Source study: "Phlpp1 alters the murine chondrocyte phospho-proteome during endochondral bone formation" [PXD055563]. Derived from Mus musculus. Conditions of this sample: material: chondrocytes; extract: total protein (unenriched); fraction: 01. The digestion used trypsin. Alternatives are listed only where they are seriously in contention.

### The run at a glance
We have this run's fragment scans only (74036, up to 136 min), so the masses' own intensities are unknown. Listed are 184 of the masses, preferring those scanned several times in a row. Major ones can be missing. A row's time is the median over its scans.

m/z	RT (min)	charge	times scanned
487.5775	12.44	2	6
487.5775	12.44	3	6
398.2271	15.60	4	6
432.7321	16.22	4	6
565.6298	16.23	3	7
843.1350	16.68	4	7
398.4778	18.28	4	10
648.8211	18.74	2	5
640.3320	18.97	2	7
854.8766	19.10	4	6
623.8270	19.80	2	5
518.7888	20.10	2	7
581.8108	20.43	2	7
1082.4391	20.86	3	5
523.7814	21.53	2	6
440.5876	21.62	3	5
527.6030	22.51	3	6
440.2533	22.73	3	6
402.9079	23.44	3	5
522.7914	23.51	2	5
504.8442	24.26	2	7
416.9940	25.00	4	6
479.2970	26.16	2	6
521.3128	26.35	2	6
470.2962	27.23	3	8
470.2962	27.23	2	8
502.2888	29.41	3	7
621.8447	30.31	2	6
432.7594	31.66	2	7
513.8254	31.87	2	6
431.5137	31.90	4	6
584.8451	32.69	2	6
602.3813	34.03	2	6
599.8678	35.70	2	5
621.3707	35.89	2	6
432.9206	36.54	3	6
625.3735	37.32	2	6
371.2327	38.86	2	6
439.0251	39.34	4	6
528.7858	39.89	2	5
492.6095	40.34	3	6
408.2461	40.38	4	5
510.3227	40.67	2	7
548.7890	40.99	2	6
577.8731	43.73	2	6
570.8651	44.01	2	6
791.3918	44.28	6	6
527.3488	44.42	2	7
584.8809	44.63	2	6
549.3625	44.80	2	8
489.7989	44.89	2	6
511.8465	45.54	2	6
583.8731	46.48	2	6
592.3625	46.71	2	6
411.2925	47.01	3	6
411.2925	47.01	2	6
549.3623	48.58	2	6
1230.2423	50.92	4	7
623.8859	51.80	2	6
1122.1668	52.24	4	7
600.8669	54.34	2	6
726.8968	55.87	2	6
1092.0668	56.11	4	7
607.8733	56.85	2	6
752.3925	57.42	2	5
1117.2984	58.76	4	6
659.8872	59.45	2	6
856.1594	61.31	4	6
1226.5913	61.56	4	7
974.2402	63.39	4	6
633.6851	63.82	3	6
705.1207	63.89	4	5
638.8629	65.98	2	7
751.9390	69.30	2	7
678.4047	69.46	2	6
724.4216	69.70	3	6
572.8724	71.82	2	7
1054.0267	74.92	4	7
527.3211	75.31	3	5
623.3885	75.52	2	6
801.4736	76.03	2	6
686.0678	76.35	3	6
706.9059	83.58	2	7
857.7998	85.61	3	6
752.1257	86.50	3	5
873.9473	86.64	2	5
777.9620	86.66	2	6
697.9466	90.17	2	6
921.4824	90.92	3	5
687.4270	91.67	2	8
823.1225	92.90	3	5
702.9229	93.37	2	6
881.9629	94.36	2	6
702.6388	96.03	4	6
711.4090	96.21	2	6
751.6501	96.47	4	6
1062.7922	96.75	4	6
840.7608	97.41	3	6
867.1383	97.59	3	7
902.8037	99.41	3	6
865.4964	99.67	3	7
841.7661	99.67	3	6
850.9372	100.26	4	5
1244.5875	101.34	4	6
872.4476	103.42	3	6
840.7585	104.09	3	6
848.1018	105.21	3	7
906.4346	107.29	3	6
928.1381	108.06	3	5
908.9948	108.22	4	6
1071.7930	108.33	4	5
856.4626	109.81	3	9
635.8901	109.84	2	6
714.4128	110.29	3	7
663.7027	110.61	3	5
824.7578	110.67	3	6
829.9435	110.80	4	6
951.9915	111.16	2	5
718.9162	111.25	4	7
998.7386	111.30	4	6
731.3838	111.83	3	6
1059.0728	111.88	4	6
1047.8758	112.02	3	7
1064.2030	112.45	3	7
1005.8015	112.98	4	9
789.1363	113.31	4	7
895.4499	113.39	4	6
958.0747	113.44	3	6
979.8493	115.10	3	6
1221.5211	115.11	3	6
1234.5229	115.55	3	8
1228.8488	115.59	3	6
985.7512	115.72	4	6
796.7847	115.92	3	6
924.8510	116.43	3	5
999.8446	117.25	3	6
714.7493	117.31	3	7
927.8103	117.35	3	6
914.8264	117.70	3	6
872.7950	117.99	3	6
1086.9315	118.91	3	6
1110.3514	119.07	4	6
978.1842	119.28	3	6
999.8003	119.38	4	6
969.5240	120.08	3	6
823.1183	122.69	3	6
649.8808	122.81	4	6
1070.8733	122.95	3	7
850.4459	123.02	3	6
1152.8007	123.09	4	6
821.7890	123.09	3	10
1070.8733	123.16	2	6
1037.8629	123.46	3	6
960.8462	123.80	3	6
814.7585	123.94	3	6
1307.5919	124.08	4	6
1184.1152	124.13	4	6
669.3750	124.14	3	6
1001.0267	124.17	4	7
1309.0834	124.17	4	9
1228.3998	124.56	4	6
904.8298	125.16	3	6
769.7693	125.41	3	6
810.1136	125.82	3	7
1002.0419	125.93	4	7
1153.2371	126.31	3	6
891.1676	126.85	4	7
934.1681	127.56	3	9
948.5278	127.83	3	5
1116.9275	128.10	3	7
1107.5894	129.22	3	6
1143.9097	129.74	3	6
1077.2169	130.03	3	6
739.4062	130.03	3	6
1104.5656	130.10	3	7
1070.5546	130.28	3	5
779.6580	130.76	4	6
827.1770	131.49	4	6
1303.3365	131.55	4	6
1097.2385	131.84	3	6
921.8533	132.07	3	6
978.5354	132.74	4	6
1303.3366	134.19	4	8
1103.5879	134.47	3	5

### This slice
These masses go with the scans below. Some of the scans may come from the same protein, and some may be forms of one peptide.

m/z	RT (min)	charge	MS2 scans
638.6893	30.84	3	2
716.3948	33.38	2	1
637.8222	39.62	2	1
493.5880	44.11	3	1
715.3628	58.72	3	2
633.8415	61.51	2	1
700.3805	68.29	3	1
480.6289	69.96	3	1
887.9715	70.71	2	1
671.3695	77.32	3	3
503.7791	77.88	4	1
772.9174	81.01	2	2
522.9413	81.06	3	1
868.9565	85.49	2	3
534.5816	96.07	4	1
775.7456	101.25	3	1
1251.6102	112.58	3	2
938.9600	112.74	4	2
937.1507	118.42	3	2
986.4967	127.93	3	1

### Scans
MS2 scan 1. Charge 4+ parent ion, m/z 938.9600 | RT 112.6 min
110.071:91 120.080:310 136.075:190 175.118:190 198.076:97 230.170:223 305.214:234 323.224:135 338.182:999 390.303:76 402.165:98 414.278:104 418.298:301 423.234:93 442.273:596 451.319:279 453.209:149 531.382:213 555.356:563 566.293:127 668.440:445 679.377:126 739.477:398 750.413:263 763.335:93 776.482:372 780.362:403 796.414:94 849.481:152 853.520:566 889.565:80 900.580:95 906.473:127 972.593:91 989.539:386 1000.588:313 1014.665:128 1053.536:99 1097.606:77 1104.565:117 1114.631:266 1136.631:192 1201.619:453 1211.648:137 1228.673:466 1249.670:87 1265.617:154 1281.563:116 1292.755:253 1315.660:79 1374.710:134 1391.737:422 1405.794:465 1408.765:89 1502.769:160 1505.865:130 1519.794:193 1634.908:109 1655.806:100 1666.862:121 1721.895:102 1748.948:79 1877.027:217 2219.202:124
Peak labels: y_1 +R = 175.12, y_2 +Y = 338.18, y_3 +D = 453.21, y_4 +L = 566.29, y_5 +L = 679.38, y_6 +A = 750.41, y_7 +V = 849.48, y_9 +GM(+15.99) = 1053.54, y_11 +PD = 1265.62, b_1 +(+304.21)-H = 442.27, b_2 +I = 555.36, b_3 +L = 668.44, b_4 +A = 739.48, b_5 +N = 853.52, b_6 +F = 1000.59, b_7 +N = 1114.63, b_8 +N = 1228.67, b_9 +Y = 1391.74, b_10 +Q = 1519.79, b_11 +F = 1666.86, y_9-CH4SO = 989.54, y_10-CH4SO = 1104.57, y_11-CH4SO = 1201.62, y_12-CH4SO = 1315.66, b_7-NH3 = 1097.61, b_8-NH3 = 1211.65, b_9-NH3 = 1374.71, b_10-NH3 = 1502.77, a_1 = 414.28, a_6 = 972.59, imm(H) = 110.07, imm(F) = 120.08, imm(Y) = 136.08, cleaved tag = 305.21
Interpretation: (+304.21)-HILANFNNYQFFIGENM(+15.99)NPDGM(+15.99)VALLDYR
Probability: 99%
Next best: -

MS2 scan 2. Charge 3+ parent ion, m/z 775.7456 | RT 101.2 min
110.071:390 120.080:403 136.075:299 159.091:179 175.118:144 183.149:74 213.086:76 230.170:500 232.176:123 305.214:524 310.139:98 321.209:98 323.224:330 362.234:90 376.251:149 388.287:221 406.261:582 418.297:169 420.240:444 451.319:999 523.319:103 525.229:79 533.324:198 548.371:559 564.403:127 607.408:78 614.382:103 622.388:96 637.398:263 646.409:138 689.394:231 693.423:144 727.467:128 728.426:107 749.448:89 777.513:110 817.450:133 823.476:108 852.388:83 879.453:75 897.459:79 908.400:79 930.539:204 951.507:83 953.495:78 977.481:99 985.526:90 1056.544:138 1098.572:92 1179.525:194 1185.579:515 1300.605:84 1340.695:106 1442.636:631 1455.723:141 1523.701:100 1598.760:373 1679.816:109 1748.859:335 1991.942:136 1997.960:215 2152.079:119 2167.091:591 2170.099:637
Peak labels: y_1 +K(+304.21) = 451.32, y_2 +Y = 614.38, y_3 +I = 727.47, y_5 +SD(+21.98) = 951.51, y_6 +F = 1098.57, y_8 +EL = 1340.70, y_9 +D = 1455.72, y_11 +SH = 1679.82, y_13^2 +LI = 953.50, b_1 +(+304.21)-D = 420.24, b_2 +L = 533.32, b_3 +I = 646.41, b_6 +SHD = 985.53, b_11 = 1598.76, imm(H) = 110.07, imm(F) = 120.08, imm(Y) = 136.08, cleaved tag = 305.21
Interpretation: (+304.21)-DLISHDELFSDIYK(+304.21) plus a sodium ion in place of a proton (+21.982 Da), site not determined
Probability: 90%
Next best: -

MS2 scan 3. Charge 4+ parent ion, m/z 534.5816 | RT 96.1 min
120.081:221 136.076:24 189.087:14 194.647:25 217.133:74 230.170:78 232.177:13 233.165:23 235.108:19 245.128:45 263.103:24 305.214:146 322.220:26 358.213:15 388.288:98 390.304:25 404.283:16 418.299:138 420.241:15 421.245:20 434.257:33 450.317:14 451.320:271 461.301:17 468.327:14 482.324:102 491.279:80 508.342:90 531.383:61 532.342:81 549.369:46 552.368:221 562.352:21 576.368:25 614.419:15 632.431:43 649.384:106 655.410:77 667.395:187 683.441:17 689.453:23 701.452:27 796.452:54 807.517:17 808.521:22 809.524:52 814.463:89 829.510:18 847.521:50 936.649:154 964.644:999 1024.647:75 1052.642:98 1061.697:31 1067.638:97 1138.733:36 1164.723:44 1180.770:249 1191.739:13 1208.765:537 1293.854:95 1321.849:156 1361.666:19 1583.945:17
Peak labels: y_1 +K(+304.21) = 451.32, y_2 +T = 552.37, y_3 +D = 667.40, y_4 +F = 814.46, b_1 +(+304.21)-L = 418.30, b_2 +N = 532.34, b_3 +K(+304.21) = 964.64, b_4 +P = 1061.70, b_5 +F = 1208.77, b_6 +L = 1321.85, b_8 +FD = 1583.95, y_3-H2O = 649.38, y_4-H2O = 796.45, b_5-NH3 = 1191.74, a_1 = 390.30, a_3 = 936.65, a_5 = 1180.77, a_6 = 1293.85, int. PF-CO = 217.13, int. FD-CO = 235.11, int. PF = 245.13, int. FD = 263.10, int. PFL = 358.21, imm(F) = 120.08, cleaved tag = 305.21
Interpretation: (+304.21)-LNK(+304.21)PFLFDTK(+304.21)
Probability: 99%
Next best: -

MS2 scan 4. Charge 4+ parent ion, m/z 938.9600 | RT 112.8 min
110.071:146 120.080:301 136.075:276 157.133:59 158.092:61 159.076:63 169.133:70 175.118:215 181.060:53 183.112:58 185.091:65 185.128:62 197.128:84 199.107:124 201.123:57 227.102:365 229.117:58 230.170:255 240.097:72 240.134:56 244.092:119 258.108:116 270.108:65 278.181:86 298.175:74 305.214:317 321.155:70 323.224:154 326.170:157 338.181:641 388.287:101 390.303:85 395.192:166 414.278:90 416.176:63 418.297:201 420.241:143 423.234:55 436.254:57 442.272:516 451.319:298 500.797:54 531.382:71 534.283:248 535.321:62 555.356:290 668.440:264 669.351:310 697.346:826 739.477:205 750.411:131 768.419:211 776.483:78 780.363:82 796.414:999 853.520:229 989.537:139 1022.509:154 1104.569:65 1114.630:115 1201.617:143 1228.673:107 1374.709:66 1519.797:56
Same precursor as scan 1 and at about the same time. The peaks in common include that scan's b_4, b_5, b_7, b_8, b_10, y_1, y_2 and y_6.
Peak labels: y_1 +R = 175.12, y_2 +Y = 338.18, y_6 = 750.41, b_1 +(+304.21)-H = 442.27, b_2 +I = 555.36, b_2^2 = 278.18, b_3 +L = 668.44, b_4 +A = 739.48, b_5 +N = 853.52, b_6^2 +F = 500.80, b_7 +N = 1114.63, b_8 +N = 1228.67, b_10 +YQ = 1519.80, y_1-NH3 = 158.09, y_2-NH3 = 321.16, y_9-CH4SO = 989.54, y_10-CH4SO = 1104.57, y_11-CH4SO = 1201.62, b_9-NH3 = 1374.71, a_1 = 414.28, int. PDG = 270.11, imm(H) = 110.07, imm(F) = 120.08, imm(Y) = 136.08, cleaved tag = 305.21
Interpretation: (+304.21)-HILANFNNYQFFIGENM(+15.99)NPDGM(+15.99)VALLDYR
Probability: 90%
Next best: -

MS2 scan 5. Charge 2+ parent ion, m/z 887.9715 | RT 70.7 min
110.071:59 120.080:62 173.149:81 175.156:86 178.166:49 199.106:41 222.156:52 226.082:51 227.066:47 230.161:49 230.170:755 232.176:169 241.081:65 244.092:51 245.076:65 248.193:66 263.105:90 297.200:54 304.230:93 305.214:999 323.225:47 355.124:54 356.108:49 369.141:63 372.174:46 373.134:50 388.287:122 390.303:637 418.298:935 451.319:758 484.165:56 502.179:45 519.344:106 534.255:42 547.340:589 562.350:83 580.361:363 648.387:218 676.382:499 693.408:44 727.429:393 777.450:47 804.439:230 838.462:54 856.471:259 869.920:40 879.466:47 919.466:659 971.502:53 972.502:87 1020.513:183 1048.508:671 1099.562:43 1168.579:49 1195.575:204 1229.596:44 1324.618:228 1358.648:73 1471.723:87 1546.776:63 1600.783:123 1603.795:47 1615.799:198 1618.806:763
Peak labels: y_1 +K(+304.21) = 451.32, y_2 +E = 580.36, y_3 +F = 727.43, y_4 +E = 856.47, y_5 +D = 971.50, y_6 +Q = 1099.56, b_1 +(+304.21)-L = 418.30, b_2 +E = 547.34, b_3 +E = 676.38, b_4 +Q = 804.44, b_5 +D = 919.47, b_6 +E = 1048.51, b_7 +F = 1195.58, b_8 +E = 1324.62, y_2-H2O = 562.35, y_4-H2O = 838.46, a_1 = 390.30, a_2 = 519.34, a_3 = 648.39, a_6 = 1020.51, int. DE-H2O = 227.07, int. QD = 244.09, int. DE = 245.08, int. EQD-H2O = 355.12, int. EQD = 373.13, int. EEQD = 502.18, imm(F) = 120.08, cleaved tag = 305.21
Interpretation: (+304.21)-LEEQDEFEK(+304.21)
Probability: 99%
Next best: -

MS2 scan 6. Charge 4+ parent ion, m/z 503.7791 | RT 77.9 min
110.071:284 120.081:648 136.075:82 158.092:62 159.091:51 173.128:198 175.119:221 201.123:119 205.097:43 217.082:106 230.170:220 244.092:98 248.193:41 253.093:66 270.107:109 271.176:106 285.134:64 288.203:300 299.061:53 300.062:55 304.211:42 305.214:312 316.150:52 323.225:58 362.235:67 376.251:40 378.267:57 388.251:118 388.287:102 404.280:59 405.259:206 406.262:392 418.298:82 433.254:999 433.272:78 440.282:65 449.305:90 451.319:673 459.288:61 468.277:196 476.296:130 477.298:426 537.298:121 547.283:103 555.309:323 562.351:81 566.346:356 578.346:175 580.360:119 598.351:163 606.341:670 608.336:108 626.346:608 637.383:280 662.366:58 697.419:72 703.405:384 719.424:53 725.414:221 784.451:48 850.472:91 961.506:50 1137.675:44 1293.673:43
Peak labels: y_1 +K(+304.21) = 451.32, y_2 +D = 566.35, y_3 +H = 703.41, y_4 +F = 850.47, y_6^2 +DQ = 547.28, y_8 +SL = 1293.67, b_1 +(+304.21)-T = 406.26, b_2 +A = 477.30, b_3 +E = 606.34, b_4 +L = 719.42, y_5-NH3 = 961.51, b_2-H2O = 459.29, a_1 = 378.27, a_2 = 449.31, a_3 = 578.35, int. SLD = 316.15, imm(H) = 110.07, imm(F) = 120.08, cleaved tag = 305.21
Interpretation: (+304.21)-TAELSLDQFHDK(+304.21)
Probability: 99%
Next best: -

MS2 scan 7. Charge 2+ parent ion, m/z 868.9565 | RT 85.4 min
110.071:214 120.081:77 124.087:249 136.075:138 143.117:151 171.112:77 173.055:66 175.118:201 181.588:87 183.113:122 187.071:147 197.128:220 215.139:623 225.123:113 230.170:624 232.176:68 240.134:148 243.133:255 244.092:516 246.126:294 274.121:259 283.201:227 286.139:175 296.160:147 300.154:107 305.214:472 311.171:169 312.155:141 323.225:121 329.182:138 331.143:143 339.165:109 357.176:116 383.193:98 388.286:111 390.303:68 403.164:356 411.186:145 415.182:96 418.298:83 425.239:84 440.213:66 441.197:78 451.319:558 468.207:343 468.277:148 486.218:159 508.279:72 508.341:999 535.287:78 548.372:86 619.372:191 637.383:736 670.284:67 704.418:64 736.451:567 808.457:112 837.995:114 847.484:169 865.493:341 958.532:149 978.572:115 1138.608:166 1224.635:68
Peak labels: y_1 +K(+304.21) = 451.32, y_2 +G = 508.34, y_3 +E = 637.38, y_4 +V = 736.45, y_5 +E = 865.49, y_6 +L = 978.57, y_7 +C(+57.02) = 1138.61, b_2 +EI = 243.13, b_5 +ADG = 486.22, y_3-H2O = 619.37, y_5-H2O = 847.48, b_2-H2O = 225.12, b_3-H2O = 296.16, b_4-H2O = 411.19, b_5-H2O = 468.21, a_2 = 215.14, int. GL-CO = 143.12, int. GL = 171.11, int. DG = 173.06, int. AD = 187.07, int. ADG = 244.09, int. LC(+57.02)-CO = 246.13, int. LC(+57.02) = 274.12, int. DGL = 286.14, int. IAD = 300.15, int. GLC(+57.02) = 331.14, int. IADG = 357.18, int. C(+57.02)LE = 403.16, int. EVEG = 415.18, cleaved tag = 305.21
Interpretation: EIADGLC(+57.02)LEVEGK(+304.21)
Probability: 99%
Next best: -

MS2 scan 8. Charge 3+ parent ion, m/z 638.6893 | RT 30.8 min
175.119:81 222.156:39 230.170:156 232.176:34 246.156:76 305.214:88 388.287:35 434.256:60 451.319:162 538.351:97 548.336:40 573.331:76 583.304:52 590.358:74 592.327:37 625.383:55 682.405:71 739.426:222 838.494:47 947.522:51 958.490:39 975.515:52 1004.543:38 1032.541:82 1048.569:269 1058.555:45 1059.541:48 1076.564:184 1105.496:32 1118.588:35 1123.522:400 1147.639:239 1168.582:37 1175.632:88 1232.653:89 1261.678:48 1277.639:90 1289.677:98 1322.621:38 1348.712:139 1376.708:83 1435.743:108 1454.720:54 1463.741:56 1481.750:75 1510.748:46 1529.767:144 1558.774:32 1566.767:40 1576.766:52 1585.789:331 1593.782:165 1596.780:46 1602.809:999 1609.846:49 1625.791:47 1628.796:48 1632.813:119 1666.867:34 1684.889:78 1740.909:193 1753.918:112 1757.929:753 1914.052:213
Peak labels: y_1 +K(+304.21) = 451.32, y_2 +S = 538.35, y_3 +S = 625.38, y_4 +G = 682.41, y_5 +G = 739.43, y_6 +V = 838.49, b_1 +(+304.21)-E = 434.26, b_2 +R = 590.36, b_7 = 975.52, b_8 +T = 1076.56, b_9 +V = 1175.63, b_10 +G = 1232.65, b_11 +G = 1289.68, b_12 +S = 1376.71, b_13 +S = 1463.74, b_2-NH3 = 573.33, b_7-NH3 = 958.49, b_8-H2O = 1058.56, b_8-NH3 = 1059.54, a_7 = 947.52, a_8 = 1048.57, a_9 = 1147.64, a_11 = 1261.68, a_12 = 1348.71, a_13 = 1435.74, parent = 1914.05, cleaved tag = 305.21
Interpretation: (+304.21)-ERPSGGSTVGGSSK(+304.21)
Probability: 99%
Next best: -

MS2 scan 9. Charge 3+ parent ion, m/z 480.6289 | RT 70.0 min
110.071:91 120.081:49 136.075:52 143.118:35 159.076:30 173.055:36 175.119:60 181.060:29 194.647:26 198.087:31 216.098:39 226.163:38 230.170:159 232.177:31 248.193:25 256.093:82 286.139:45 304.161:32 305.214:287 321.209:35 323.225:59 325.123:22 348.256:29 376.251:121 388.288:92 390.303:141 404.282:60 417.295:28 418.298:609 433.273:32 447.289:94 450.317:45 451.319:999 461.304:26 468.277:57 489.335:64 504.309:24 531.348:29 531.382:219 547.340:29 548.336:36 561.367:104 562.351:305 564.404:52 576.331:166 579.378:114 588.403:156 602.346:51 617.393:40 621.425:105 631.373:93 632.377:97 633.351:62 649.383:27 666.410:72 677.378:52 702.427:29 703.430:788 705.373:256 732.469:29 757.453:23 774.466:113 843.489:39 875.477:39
Peak labels: y_1 +K(+304.21) = 451.32, y_1^2 = 226.16, y_2 +Q = 579.38, y_3 +S = 666.41, b_1 +(+304.21)-L = 418.30, b_2 +L = 531.38, b_3 +G = 588.40, b_4 +D = 703.43, b_5 +A = 774.47, y_2-H2O = 561.37, y_2-NH3 = 562.35, y_3-NH3 = 649.38, b_6-H2O = 843.49, a_1 = 390.30, int. AS = 159.08, int. GD = 173.06, int. SQ-H2O = 198.09, int. SQ = 216.10, int. LGD = 286.14, cleaved tag = 305.21
Interpretation: (+304.21)-LLGDASQK(+304.21)
Probability: 99%
Next best: -

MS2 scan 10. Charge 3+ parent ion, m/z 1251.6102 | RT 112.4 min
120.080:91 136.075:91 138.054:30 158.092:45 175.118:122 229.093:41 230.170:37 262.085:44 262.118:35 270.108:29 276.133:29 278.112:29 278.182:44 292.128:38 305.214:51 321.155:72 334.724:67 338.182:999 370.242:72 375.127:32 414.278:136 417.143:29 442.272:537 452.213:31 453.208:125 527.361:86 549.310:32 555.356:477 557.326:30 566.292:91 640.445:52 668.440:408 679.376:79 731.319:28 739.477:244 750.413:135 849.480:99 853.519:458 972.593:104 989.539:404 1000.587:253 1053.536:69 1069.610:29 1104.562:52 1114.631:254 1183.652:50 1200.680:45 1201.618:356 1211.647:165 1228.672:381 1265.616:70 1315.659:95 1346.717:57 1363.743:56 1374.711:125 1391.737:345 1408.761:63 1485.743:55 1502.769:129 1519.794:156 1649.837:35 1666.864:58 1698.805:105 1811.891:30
Same neutral mass as scan 1, in a different charge state and at about the same time. The peaks in common include that scan's y_2, y_3, y_4, y_5, y_6, y_7, y_9 and y_11.
Peak labels: y_1 +R = 175.12, y_2 +Y = 338.18, y_3 +D = 453.21, y_4 +L = 566.29, y_5 +L = 679.38, y_6 +A = 750.41, y_7 +V = 849.48, y_9 +GM(+15.99) = 1053.54, y_11 +PD = 1265.62, b_1 +(+304.21)-H = 442.27, b_2 +I = 555.36, b_2^2 = 278.18, b_3 +L = 668.44, b_3^2 = 334.72, b_4 +A = 739.48, b_4^2 = 370.24, b_5 +N = 853.52, b_6 +F = 1000.59, b_7 +N = 1114.63, b_8 +N = 1228.67, b_9 +Y = 1391.74, b_10 +Q = 1519.79, b_11 +F = 1666.86, y_1-NH3 = 158.09, y_2-NH3 = 321.16, y_9-CH4SO = 989.54, y_10-CH4SO = 1104.56, y_11-CH4SO = 1201.62, y_12-CH4SO = 1315.66, b_7-NH3^2 = 549.31, b_8-NH3 = 1211.65, b_9-NH3 = 1374.71, b_10-NH3 = 1502.77, b_11-NH3 = 1649.84, a_1 = 414.28, a_2 = 527.36, a_3 = 640.45, a_6 = 972.59, a_8 = 1200.68, a_9 = 1363.74, int. NN = 229.09, int. NM(+15.99) = 262.09, int. NF = 262.12, int. PDG = 270.11, int. QF = 276.13, int. NY = 278.11, int. YQ = 292.13, int. PDGM(+15.99) = 417.14, imm(F) = 120.08, imm(Y) = 136.08, cleaved tag = 305.21
Interpretation: (+304.21)-HILANFNNYQFFIGENM(+15.99)NPDGM(+15.99)VALLDYR
Probability: 99%
Next best: -

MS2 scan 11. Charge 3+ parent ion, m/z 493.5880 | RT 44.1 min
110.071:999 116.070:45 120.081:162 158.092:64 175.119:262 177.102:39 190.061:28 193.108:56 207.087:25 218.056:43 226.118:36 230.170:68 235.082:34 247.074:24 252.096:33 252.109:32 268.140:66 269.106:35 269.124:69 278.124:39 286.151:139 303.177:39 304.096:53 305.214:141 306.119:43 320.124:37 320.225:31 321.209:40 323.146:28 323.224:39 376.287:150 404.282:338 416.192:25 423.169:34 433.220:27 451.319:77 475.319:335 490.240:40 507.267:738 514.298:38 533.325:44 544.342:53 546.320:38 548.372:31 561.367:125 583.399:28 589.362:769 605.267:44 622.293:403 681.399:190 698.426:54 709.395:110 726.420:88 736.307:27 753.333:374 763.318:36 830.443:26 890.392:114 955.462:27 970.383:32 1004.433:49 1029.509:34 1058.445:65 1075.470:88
Peak labels: y_1 +R = 175.12, y_2 +Q = 303.18, y_4 +GF = 507.27, y_5 +D = 622.29, y_6 +M = 753.33, y_7 +H = 890.39, y_8 +N = 1004.43, y_9 +A = 1075.47, b_1 +(+304.21)-V = 404.28, b_2 +A = 475.32, b_3 +N = 589.36, b_4 +H = 726.42, b_7 +MDG = 1029.51, y_1-NH3 = 158.09, y_2-NH3 = 286.15, y_3-NH3 = 433.22, y_4-NH3 = 490.24, y_5-NH3 = 605.27, y_6-NH3 = 736.31, y_9-NH3 = 1058.45, b_4-NH3 = 709.40, b_6-NH3 = 955.46, a_1 = 376.29, a_3 = 561.37, a_4 = 698.43, int. MD = 247.07, int. NH = 252.11, int. HM = 269.11, int. MDG = 304.10, int. DGF = 320.12, int. ANH = 323.15, imm(H) = 110.07, imm(F) = 120.08, cleaved tag = 305.21
Interpretation: (+304.21)-VANHMDGFQR
Probability: 99%
Next best: -

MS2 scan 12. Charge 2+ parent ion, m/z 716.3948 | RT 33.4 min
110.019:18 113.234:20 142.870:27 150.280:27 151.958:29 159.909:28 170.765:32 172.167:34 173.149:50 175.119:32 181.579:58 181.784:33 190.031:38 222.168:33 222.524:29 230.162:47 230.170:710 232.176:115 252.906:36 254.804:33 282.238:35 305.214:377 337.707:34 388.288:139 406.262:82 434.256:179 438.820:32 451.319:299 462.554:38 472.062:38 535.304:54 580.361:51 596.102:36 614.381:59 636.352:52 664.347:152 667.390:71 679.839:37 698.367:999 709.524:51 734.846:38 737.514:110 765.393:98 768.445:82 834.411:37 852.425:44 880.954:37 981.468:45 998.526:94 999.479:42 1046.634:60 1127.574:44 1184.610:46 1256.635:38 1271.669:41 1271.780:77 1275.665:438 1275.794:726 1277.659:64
Peak labels: y_1 +K(+304.21) = 451.32, y_2 +E = 580.36, y_3 +S = 667.39, y_4 +T = 768.45, y_6 +TE = 998.53, b_1 +(+304.21)-E = 434.26, b_2 +T = 535.30, b_3 +E = 664.35, b_4 +T = 765.39, b_5 +S = 852.43, b_6 +E = 981.47, b_5-H2O = 834.41, a_1 = 406.26, a_3 = 636.35, cleaved tag = 305.21
Interpretation: (+304.21)-ETETSEK(+304.21)
Probability: 99%
Next best: -

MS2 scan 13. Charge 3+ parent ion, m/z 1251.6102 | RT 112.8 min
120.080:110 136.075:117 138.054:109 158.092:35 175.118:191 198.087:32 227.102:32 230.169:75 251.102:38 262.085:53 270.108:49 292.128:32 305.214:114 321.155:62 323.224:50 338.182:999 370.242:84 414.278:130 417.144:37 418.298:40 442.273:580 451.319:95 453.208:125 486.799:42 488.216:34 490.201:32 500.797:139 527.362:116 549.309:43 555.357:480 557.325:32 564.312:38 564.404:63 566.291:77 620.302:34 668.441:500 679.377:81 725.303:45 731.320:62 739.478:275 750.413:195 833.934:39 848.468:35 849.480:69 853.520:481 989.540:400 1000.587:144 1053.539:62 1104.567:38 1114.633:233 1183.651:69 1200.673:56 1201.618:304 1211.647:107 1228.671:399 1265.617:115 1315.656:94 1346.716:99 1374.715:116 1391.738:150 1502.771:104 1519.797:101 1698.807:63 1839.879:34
The same precursor as scan 10 and at about the same time. Shared peaks include that scan's y_2, y_3, y_4, y_5, y_6, y_7, y_9 and y_11.
Peak labels: y_1 +R = 175.12, y_2 +Y = 338.18, y_3 +D = 453.21, y_4 +L = 566.29, y_5 +L = 679.38, y_6 +A = 750.41, y_7 +V = 849.48, y_9 +GM(+15.99) = 1053.54, y_11 +PD = 1265.62, b_1 +(+304.21)-H = 442.27, b_2 +I = 555.36, b_3 +L = 668.44, b_4 +A = 739.48, b_4^2 = 370.24, b_5 +N = 853.52, b_6 +F = 1000.59, b_6^2 = 500.80, b_7 +N = 1114.63, b_8 +N = 1228.67, b_9 +Y = 1391.74, b_10 +Q = 1519.80, b_11^2 +F = 833.93, y_1-NH3 = 158.09, y_2-NH3 = 321.16, y_9-CH4SO = 989.54, y_10-CH4SO = 1104.57, y_11-CH4SO = 1201.62, y_12-CH4SO = 1315.66, b_7-NH3^2 = 549.31, b_8-NH3 = 1211.65, b_9-NH3 = 1374.72, b_10-NH3 = 1502.77, a_1 = 414.28, a_2 = 527.36, a_8 = 1200.67, int. NM(+15.99) = 262.09, int. PDG = 270.11, int. YQ = 292.13, int. PDGM(+15.99) = 417.14, int. NFNN = 490.20, imm(F) = 120.08, imm(Y) = 136.08, cleaved tag = 305.21
Interpretation: (+304.21)-HILANFNNYQFFIGENM(+15.99)NPDGM(+15.99)VALLDYR
Probability: 99%
Next best: -

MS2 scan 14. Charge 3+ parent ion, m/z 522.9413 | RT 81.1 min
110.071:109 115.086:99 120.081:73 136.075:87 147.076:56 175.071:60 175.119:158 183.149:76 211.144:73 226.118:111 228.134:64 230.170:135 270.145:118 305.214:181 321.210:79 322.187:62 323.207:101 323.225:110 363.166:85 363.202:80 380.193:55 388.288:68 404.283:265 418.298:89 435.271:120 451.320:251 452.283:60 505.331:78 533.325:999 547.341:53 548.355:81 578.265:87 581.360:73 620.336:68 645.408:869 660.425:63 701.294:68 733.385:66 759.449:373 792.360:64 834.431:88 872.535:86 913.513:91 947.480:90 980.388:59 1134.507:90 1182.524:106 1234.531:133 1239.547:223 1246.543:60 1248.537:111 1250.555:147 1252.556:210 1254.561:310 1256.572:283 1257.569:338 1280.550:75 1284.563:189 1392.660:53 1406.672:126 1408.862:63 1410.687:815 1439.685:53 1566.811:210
Peak labels: none made
Interpretation: no reliable match

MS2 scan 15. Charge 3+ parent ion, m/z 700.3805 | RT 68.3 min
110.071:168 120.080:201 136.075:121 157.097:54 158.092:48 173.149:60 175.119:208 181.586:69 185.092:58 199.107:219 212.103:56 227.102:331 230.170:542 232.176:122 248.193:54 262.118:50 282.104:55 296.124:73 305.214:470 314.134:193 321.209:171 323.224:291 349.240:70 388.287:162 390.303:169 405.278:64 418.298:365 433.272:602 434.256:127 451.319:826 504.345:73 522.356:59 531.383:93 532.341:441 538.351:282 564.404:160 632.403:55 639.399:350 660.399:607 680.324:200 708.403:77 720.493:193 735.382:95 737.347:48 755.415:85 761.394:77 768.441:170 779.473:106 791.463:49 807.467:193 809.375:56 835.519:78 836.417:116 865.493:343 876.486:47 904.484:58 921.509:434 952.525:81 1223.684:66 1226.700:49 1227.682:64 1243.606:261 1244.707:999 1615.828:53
Peak labels: y_1 +K(+304.21) = 451.32, y_2 +S = 538.35, y_3 +T = 639.40, y_4 +E = 768.44, y_5 +P = 865.49, y_6 +S = 952.53, b_1 +(+304.21)-Q = 433.27, b_2 +V = 532.34, b_3 +Q = 660.40, b_4 +F = 807.47, b_5 +N = 921.51, b_5-NH3 = 904.48, a_1 = 405.28, a_2 = 504.35, a_3 = 632.40, a_4 = 779.47, int. PES-H2O = 296.12, int. PES = 314.13, imm(F) = 120.08, cleaved tag = 305.21
Interpretation: (+304.21)-QVQFNPESPETSK(+304.21)
Probability: 99%
Next best: -

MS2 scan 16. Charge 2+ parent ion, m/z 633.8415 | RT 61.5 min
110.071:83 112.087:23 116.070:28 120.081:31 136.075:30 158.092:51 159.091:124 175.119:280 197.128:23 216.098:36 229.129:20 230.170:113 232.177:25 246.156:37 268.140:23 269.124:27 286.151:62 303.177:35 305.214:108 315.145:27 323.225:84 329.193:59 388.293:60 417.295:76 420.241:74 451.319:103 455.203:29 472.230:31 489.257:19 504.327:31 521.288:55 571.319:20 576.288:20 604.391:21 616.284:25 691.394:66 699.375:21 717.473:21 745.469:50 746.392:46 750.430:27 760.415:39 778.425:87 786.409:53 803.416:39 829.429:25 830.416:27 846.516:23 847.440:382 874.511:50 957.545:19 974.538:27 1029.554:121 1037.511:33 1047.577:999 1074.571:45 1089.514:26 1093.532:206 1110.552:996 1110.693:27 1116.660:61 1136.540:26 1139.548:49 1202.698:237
Peak labels: y_1 +R = 175.12, y_2 +Q = 303.18, y_3 +W = 489.26, y_4 +S = 576.29, y_6 +LG = 746.39, y_7 +T = 847.44, b_1 +(+304.21)-D = 420.24, b_2 +T = 521.29, b_4 +LG = 691.39, b_5 +S = 778.43, y_1-NH3 = 158.09, y_2-NH3 = 286.15, y_3-NH3 = 472.23, y_5-NH3 = 616.28, y_7-H2O = 829.43, y_7-NH3 = 830.42, b_5-H2O = 760.42, a_5 = 750.43, imm(R-NH3) = 112.09, imm(W) = 159.09, cleaved tag = 305.21
Interpretation: (+304.21)-DTLGSWQR
Probability: 99%
Next best: -

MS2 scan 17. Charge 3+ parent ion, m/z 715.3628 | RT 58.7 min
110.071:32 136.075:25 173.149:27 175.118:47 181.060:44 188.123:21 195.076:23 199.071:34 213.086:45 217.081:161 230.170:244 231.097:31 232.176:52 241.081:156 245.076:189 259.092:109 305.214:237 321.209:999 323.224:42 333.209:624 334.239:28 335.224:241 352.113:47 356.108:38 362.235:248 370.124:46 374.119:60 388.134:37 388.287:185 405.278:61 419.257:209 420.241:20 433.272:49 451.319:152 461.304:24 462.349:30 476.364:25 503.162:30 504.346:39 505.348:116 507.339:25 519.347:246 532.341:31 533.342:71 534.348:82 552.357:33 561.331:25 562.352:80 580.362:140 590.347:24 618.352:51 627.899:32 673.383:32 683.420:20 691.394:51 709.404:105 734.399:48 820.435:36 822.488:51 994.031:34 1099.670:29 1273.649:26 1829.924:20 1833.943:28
Peak labels: y_1 +K(+304.21) = 451.32, y_2 +E = 580.36, y_3 +E = 709.40, y_4 +L = 822.49, y_5^2 +K(+304.21) = 627.90, b_2 +DE = 245.08, b_3 +E = 374.12, b_4 +E = 503.16, y_2-H2O = 562.35, y_3-H2O = 691.39, y_6-H2O^2 = 683.42, b_3-H2O = 356.11, a_2 = 217.08, cleaved tag = 305.21
Interpretation: DEEEEEEK(+304.21)LEEK(+304.21)
Probability: 99%
Next best: -

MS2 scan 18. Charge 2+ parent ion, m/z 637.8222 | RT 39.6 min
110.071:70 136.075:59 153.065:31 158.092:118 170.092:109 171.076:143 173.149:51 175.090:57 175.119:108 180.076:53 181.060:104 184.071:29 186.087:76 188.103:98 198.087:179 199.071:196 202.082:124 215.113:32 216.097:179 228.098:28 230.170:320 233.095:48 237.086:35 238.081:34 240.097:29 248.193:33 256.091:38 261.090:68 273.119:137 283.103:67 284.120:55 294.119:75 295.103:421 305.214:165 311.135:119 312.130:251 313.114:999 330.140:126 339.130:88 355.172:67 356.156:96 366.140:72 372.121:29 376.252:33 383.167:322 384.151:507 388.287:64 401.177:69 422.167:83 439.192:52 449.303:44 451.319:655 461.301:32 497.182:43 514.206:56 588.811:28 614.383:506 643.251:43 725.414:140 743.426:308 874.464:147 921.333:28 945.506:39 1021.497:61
Peak labels: y_1 +K(+304.21) = 451.32, y_2 +Y = 614.38, y_3 +E = 743.43, y_4 +M = 874.46, y_5 +A = 945.51, b_2 +QS = 216.10, b_3 +N = 330.14, b_4 +A = 401.18, y_3-H2O = 725.41, b_2-H2O = 198.09, b_2-NH3 = 199.07, b_3-H2O = 312.13, b_3-NH3 = 313.11, b_4-H2O = 383.17, b_4-NH3 = 384.15, b_5-H2O = 514.21, b_6-H2O = 643.25, a_2 = 188.10, int. NA-CO = 158.09, int. SN-H2O = 184.07, int. NA = 186.09, int. SN = 202.08, int. ME-CO = 233.10, int. ME = 261.09, int. SNA = 273.12, imm(Y) = 136.08, cleaved tag = 305.21
Interpretation: QSNAMEYK(+304.21)
Probability: 99%
Next best: -

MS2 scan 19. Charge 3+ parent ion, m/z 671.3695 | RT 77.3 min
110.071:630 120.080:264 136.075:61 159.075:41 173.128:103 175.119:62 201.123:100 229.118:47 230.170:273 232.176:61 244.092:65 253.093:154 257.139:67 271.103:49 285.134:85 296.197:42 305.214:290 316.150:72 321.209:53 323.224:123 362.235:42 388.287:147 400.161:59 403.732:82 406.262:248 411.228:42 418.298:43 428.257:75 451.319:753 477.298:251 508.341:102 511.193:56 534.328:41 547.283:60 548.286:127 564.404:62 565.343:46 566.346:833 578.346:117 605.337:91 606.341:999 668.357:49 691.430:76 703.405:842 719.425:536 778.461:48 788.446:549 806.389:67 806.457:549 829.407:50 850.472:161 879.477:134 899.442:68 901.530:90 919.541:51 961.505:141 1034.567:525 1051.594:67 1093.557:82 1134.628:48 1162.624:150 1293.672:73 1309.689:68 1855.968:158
Same neutral mass as scan 6, at another charge. Recurring here: that scan's b_3, b_4, y_1, y_2, y_3, y_4, y_6^2 and y_8.
Peak labels: y_1 +K(+304.21) = 451.32, y_2 +D = 566.35, y_3 +H = 703.41, y_4 +F = 850.47, y_6 +DQ = 1093.56, y_6^2 = 547.28, y_8 +SL = 1293.67, b_1 +(+304.21)-T = 406.26, b_2 +A = 477.30, b_3 +E = 606.34, b_4 +L = 719.43, b_5 +S = 806.46, b_6 +L = 919.54, b_7 +D = 1034.57, b_8 +Q = 1162.62, b_9 +F = 1309.69, y_5-NH3 = 961.51, b_5-H2O = 788.45, b_6-H2O = 901.53, a_3 = 578.35, a_4 = 691.43, a_5 = 778.46, a_8 = 1134.63, int. LS-CO = 173.13, int. LS = 201.12, int. LD = 229.12, int. DQ = 244.09, int. HD = 253.09, int. FH-CO = 257.14, int. FH = 285.13, int. SLD = 316.15, int. FHD = 400.16, imm(H) = 110.07, imm(F) = 120.08, cleaved tag = 305.21
Interpretation: (+304.21)-TAELSLDQFHDK(+304.21)
Probability: 99%
Next best: -

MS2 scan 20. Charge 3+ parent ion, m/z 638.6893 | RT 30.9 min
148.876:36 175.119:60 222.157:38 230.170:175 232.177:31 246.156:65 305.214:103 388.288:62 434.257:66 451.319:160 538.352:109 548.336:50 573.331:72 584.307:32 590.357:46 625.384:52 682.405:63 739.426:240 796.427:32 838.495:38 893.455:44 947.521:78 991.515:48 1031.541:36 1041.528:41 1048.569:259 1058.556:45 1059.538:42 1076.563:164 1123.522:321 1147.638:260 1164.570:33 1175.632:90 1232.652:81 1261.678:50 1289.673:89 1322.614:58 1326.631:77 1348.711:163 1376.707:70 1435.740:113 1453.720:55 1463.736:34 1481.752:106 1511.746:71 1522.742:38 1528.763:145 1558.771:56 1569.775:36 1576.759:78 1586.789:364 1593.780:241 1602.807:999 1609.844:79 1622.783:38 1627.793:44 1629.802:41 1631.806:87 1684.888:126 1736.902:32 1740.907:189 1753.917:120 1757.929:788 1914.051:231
The same precursor as scan 8 and at about the same time. Shared peaks include that scan's b_12, b_13, y_1, y_2, y_3, y_4, y_5 and y_6.
Peak labels: y_1 +K(+304.21) = 451.32, y_2 +S = 538.35, y_3 +S = 625.38, y_4 +G = 682.41, y_5 +G = 739.43, y_6 +V = 838.50, b_1 +(+304.21)-E = 434.26, b_2 +R = 590.36, b_8 = 1076.56, b_9 +V = 1175.63, b_10 +G = 1232.65, b_11 +G = 1289.67, b_12 +S = 1376.71, b_13 +S = 1463.74, b_2-NH3 = 573.33, b_8-H2O = 1058.56, b_8-NH3 = 1059.54, a_8 = 1048.57, a_9 = 1147.64, a_11 = 1261.68, a_12 = 1348.71, a_13 = 1435.74, parent = 1914.05, cleaved tag = 305.21
Interpretation: (+304.21)-ERPSGGSTVGGSSK(+304.21)
Probability: 99%
Next best: -

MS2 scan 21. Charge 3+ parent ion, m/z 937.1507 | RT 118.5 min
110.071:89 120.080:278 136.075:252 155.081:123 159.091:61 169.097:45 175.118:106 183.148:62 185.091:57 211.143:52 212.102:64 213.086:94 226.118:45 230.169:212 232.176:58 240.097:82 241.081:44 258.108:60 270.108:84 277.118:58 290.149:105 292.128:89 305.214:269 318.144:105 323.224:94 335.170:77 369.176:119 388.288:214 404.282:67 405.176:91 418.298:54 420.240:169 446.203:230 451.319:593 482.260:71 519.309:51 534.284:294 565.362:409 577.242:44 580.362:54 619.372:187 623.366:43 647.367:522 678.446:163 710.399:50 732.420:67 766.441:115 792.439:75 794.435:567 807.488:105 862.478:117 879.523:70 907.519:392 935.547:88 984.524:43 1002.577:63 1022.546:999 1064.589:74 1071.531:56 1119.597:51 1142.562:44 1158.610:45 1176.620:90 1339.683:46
Peak labels: y_1 +K(+304.21) = 451.32, y_2 +N = 565.36, y_3 +L = 678.45, y_4 +E = 807.49, y_5 +Q = 935.55, y_6 +E = 1064.59, b_1 +(+304.21)-D = 420.24, b_2 +N = 534.28, b_3 +I = 647.37, b_4 +F = 794.44, b_5 +I = 907.52, b_6 +D = 1022.55, b_7 +P = 1119.60, b_8 +G = 1176.62, b_9 +Y = 1339.68, b_8-H2O = 1158.61, a_3 = 619.37, a_4 = 766.44, a_5 = 879.52, int. PG = 155.08, int. DP-CO = 185.09, int. DP = 213.09, int. EQ-H2O = 240.10, int. EQ = 258.11, int. DPG = 270.11, int. FE = 277.12, int. YQ = 292.13, int. PGY = 318.14, int. FEQ = 405.18, int. PGYQ = 446.20, int. PGYQM = 577.24, imm(F) = 120.08, imm(Y) = 136.08, cleaved tag = 305.21
Interpretation: (+304.21)-DNIFIDPGYQMFEQELNK(+304.21)
Probability: 99%
Next best: -

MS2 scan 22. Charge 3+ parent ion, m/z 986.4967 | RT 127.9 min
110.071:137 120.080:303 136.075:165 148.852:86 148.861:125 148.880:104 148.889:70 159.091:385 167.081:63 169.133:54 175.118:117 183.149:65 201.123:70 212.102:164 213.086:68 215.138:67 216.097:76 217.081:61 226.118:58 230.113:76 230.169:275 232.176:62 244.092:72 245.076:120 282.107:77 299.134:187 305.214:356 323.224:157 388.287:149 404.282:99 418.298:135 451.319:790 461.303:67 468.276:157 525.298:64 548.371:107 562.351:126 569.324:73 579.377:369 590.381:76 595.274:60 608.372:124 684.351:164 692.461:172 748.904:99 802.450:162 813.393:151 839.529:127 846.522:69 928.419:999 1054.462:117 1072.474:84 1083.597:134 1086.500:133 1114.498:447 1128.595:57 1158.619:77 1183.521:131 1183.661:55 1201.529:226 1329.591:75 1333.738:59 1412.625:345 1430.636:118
Peak labels: y_1 +K(+304.21) = 451.32, y_2 +Q = 579.38, y_3 +I = 692.46, y_4 +F = 839.53, y_6 +DE = 1083.60, b_1 +(+304.21)-Y = 468.28, b_2 +T = 569.32, b_3 +D = 684.35, b_4 +E = 813.39, b_5 +D = 928.42, b_6 +W = 1114.50, b_7 +S = 1201.53, b_8 +Q = 1329.59, b_9 +T = 1430.64, y_2-NH3 = 562.35, b_7-H2O = 1183.52, b_9-H2O = 1412.63, a_6 = 1086.50, int. TV = 201.12, int. QT-H2O = 212.10, int. TL = 215.14, int. SQ = 216.10, int. TD = 217.08, int. QT = 230.11, int. DE = 245.08, imm(F) = 120.08, imm(Y) = 136.08, imm(W) = 159.09, cleaved tag = 305.21
Interpretation: (+304.21)-YTDEDWSQTLMTVDEFIQK(+304.21)
Probability: 99%
Next best: -

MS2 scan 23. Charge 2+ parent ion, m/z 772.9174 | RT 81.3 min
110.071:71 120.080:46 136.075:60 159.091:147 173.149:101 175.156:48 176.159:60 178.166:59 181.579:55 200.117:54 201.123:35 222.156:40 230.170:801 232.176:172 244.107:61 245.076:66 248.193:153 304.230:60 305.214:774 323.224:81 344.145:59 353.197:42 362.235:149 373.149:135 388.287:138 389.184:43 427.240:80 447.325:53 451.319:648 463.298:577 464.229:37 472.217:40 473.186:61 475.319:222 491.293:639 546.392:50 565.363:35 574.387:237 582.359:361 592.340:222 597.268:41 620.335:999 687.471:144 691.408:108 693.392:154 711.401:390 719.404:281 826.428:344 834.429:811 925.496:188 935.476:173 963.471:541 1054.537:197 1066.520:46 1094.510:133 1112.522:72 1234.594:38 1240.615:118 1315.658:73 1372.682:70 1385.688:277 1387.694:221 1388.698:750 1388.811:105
Peak labels: y_1 +K(+304.21) = 451.32, y_2 +M = 582.36, y_3 +E = 711.40, y_4 +D = 826.43, y_5 +V = 925.50, y_6 +E = 1054.54, b_1 +(+304.21)-W = 491.29, b_2 +E = 620.34, b_3 +V = 719.40, b_4 +D = 834.43, b_5 +E = 963.47, b_6 +M = 1094.51, y_3-H2O = 693.39, a_1 = 463.30, a_2 = 592.34, a_3 = 691.41, a_5 = 935.48, a_6 = 1066.52, int. DE = 245.08, int. EVD = 344.15, int. EVDE = 473.19, imm(W) = 159.09, cleaved tag = 305.21
Interpretation: (+304.21)-WEVDEMK(+304.21)
Probability: 99%
Next best: -

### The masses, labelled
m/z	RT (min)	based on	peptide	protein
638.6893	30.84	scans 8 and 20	(+304.21)-ERPSGGSTVGGSSK(+304.21)	Pin1
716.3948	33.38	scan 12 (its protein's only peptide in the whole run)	(+304.21)-ETETSEK(+304.21)	Cdk12 (rests on one peptide)
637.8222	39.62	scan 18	QSNAMEYK(+304.21)	Canx
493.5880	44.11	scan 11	(+304.21)-VANHMDGFQR	Sacm1l
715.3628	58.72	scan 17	DEEEEEEK(+304.21)LEEK(+304.21)	Canx
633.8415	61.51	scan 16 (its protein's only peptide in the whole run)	(+304.21)-DTLGSWQR	Pnkp (rests on one peptide)
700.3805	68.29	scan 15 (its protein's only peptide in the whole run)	(+304.21)-QVQFNPESPETSK(+304.21)	Map3k2 (rests on one peptide)
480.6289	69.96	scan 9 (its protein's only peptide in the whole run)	(+304.21)-LLGDASQK(+304.21)	Dcp1a (rests on one peptide)
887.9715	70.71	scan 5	(+304.21)-LEEQDEFEK(+304.21)	Sacm1l
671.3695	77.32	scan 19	(+304.21)-TAELSLDQFHDK(+304.21)	Canx
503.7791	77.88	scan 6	(+304.21)-TAELSLDQFHDK(+304.21)	Canx
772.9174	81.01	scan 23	(+304.21)-WEVDEMK(+304.21)	Canx
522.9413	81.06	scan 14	not assigned	-
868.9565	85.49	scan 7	EIADGLC(+57.02)LEVEGK(+304.21)	Tpt1
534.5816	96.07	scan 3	(+304.21)-LNK(+304.21)PFLFDTK(+304.21)	Canx
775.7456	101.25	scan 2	(+304.21)-DLISHDELFSDIYK(+304.21) and a sodium ion in place of a proton (+21.982 Da), position not fixed by the fragments	Tpt1
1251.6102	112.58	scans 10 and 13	(+304.21)-HILANFNNYQFFIGENM(+15.99)NPDGM(+15.99)VALLDYR	Tpt1
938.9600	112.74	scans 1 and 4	(+304.21)-HILANFNNYQFFIGENM(+15.99)NPDGM(+15.99)VALLDYR	Tpt1
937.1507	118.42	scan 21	(+304.21)-DNIFIDPGYQMFEQELNK(+304.21)	Zmym2
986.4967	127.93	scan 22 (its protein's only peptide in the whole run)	(+304.21)-YTDEDWSQTLMTVDEFIQK(+304.21)	Kdm8 (rests on one peptide)

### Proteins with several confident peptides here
- Scans 1, 2, 4, 7, 10 and 13: 3 peptides of Translationally-controlled tumor protein (Tpt1, P63028). These scans cover residues 6-19, 22-34 and 124-152 of its 172 residues.
- Scans 3, 6, 17, 18, 19 and 23: 5 peptides of Calnexin (Canx, P35564). These scans cover residues 105-111, 136-145, 172-183, 509-516 and 539-550 of its 591 residues.
- Scans 5 and 11: 2 peptides of Phosphatidylinositol-3-phosphatase SAC1 (Sacm1l, Q9EP69). These scans cover residues 281-290 and 424-432 of its 587 residues.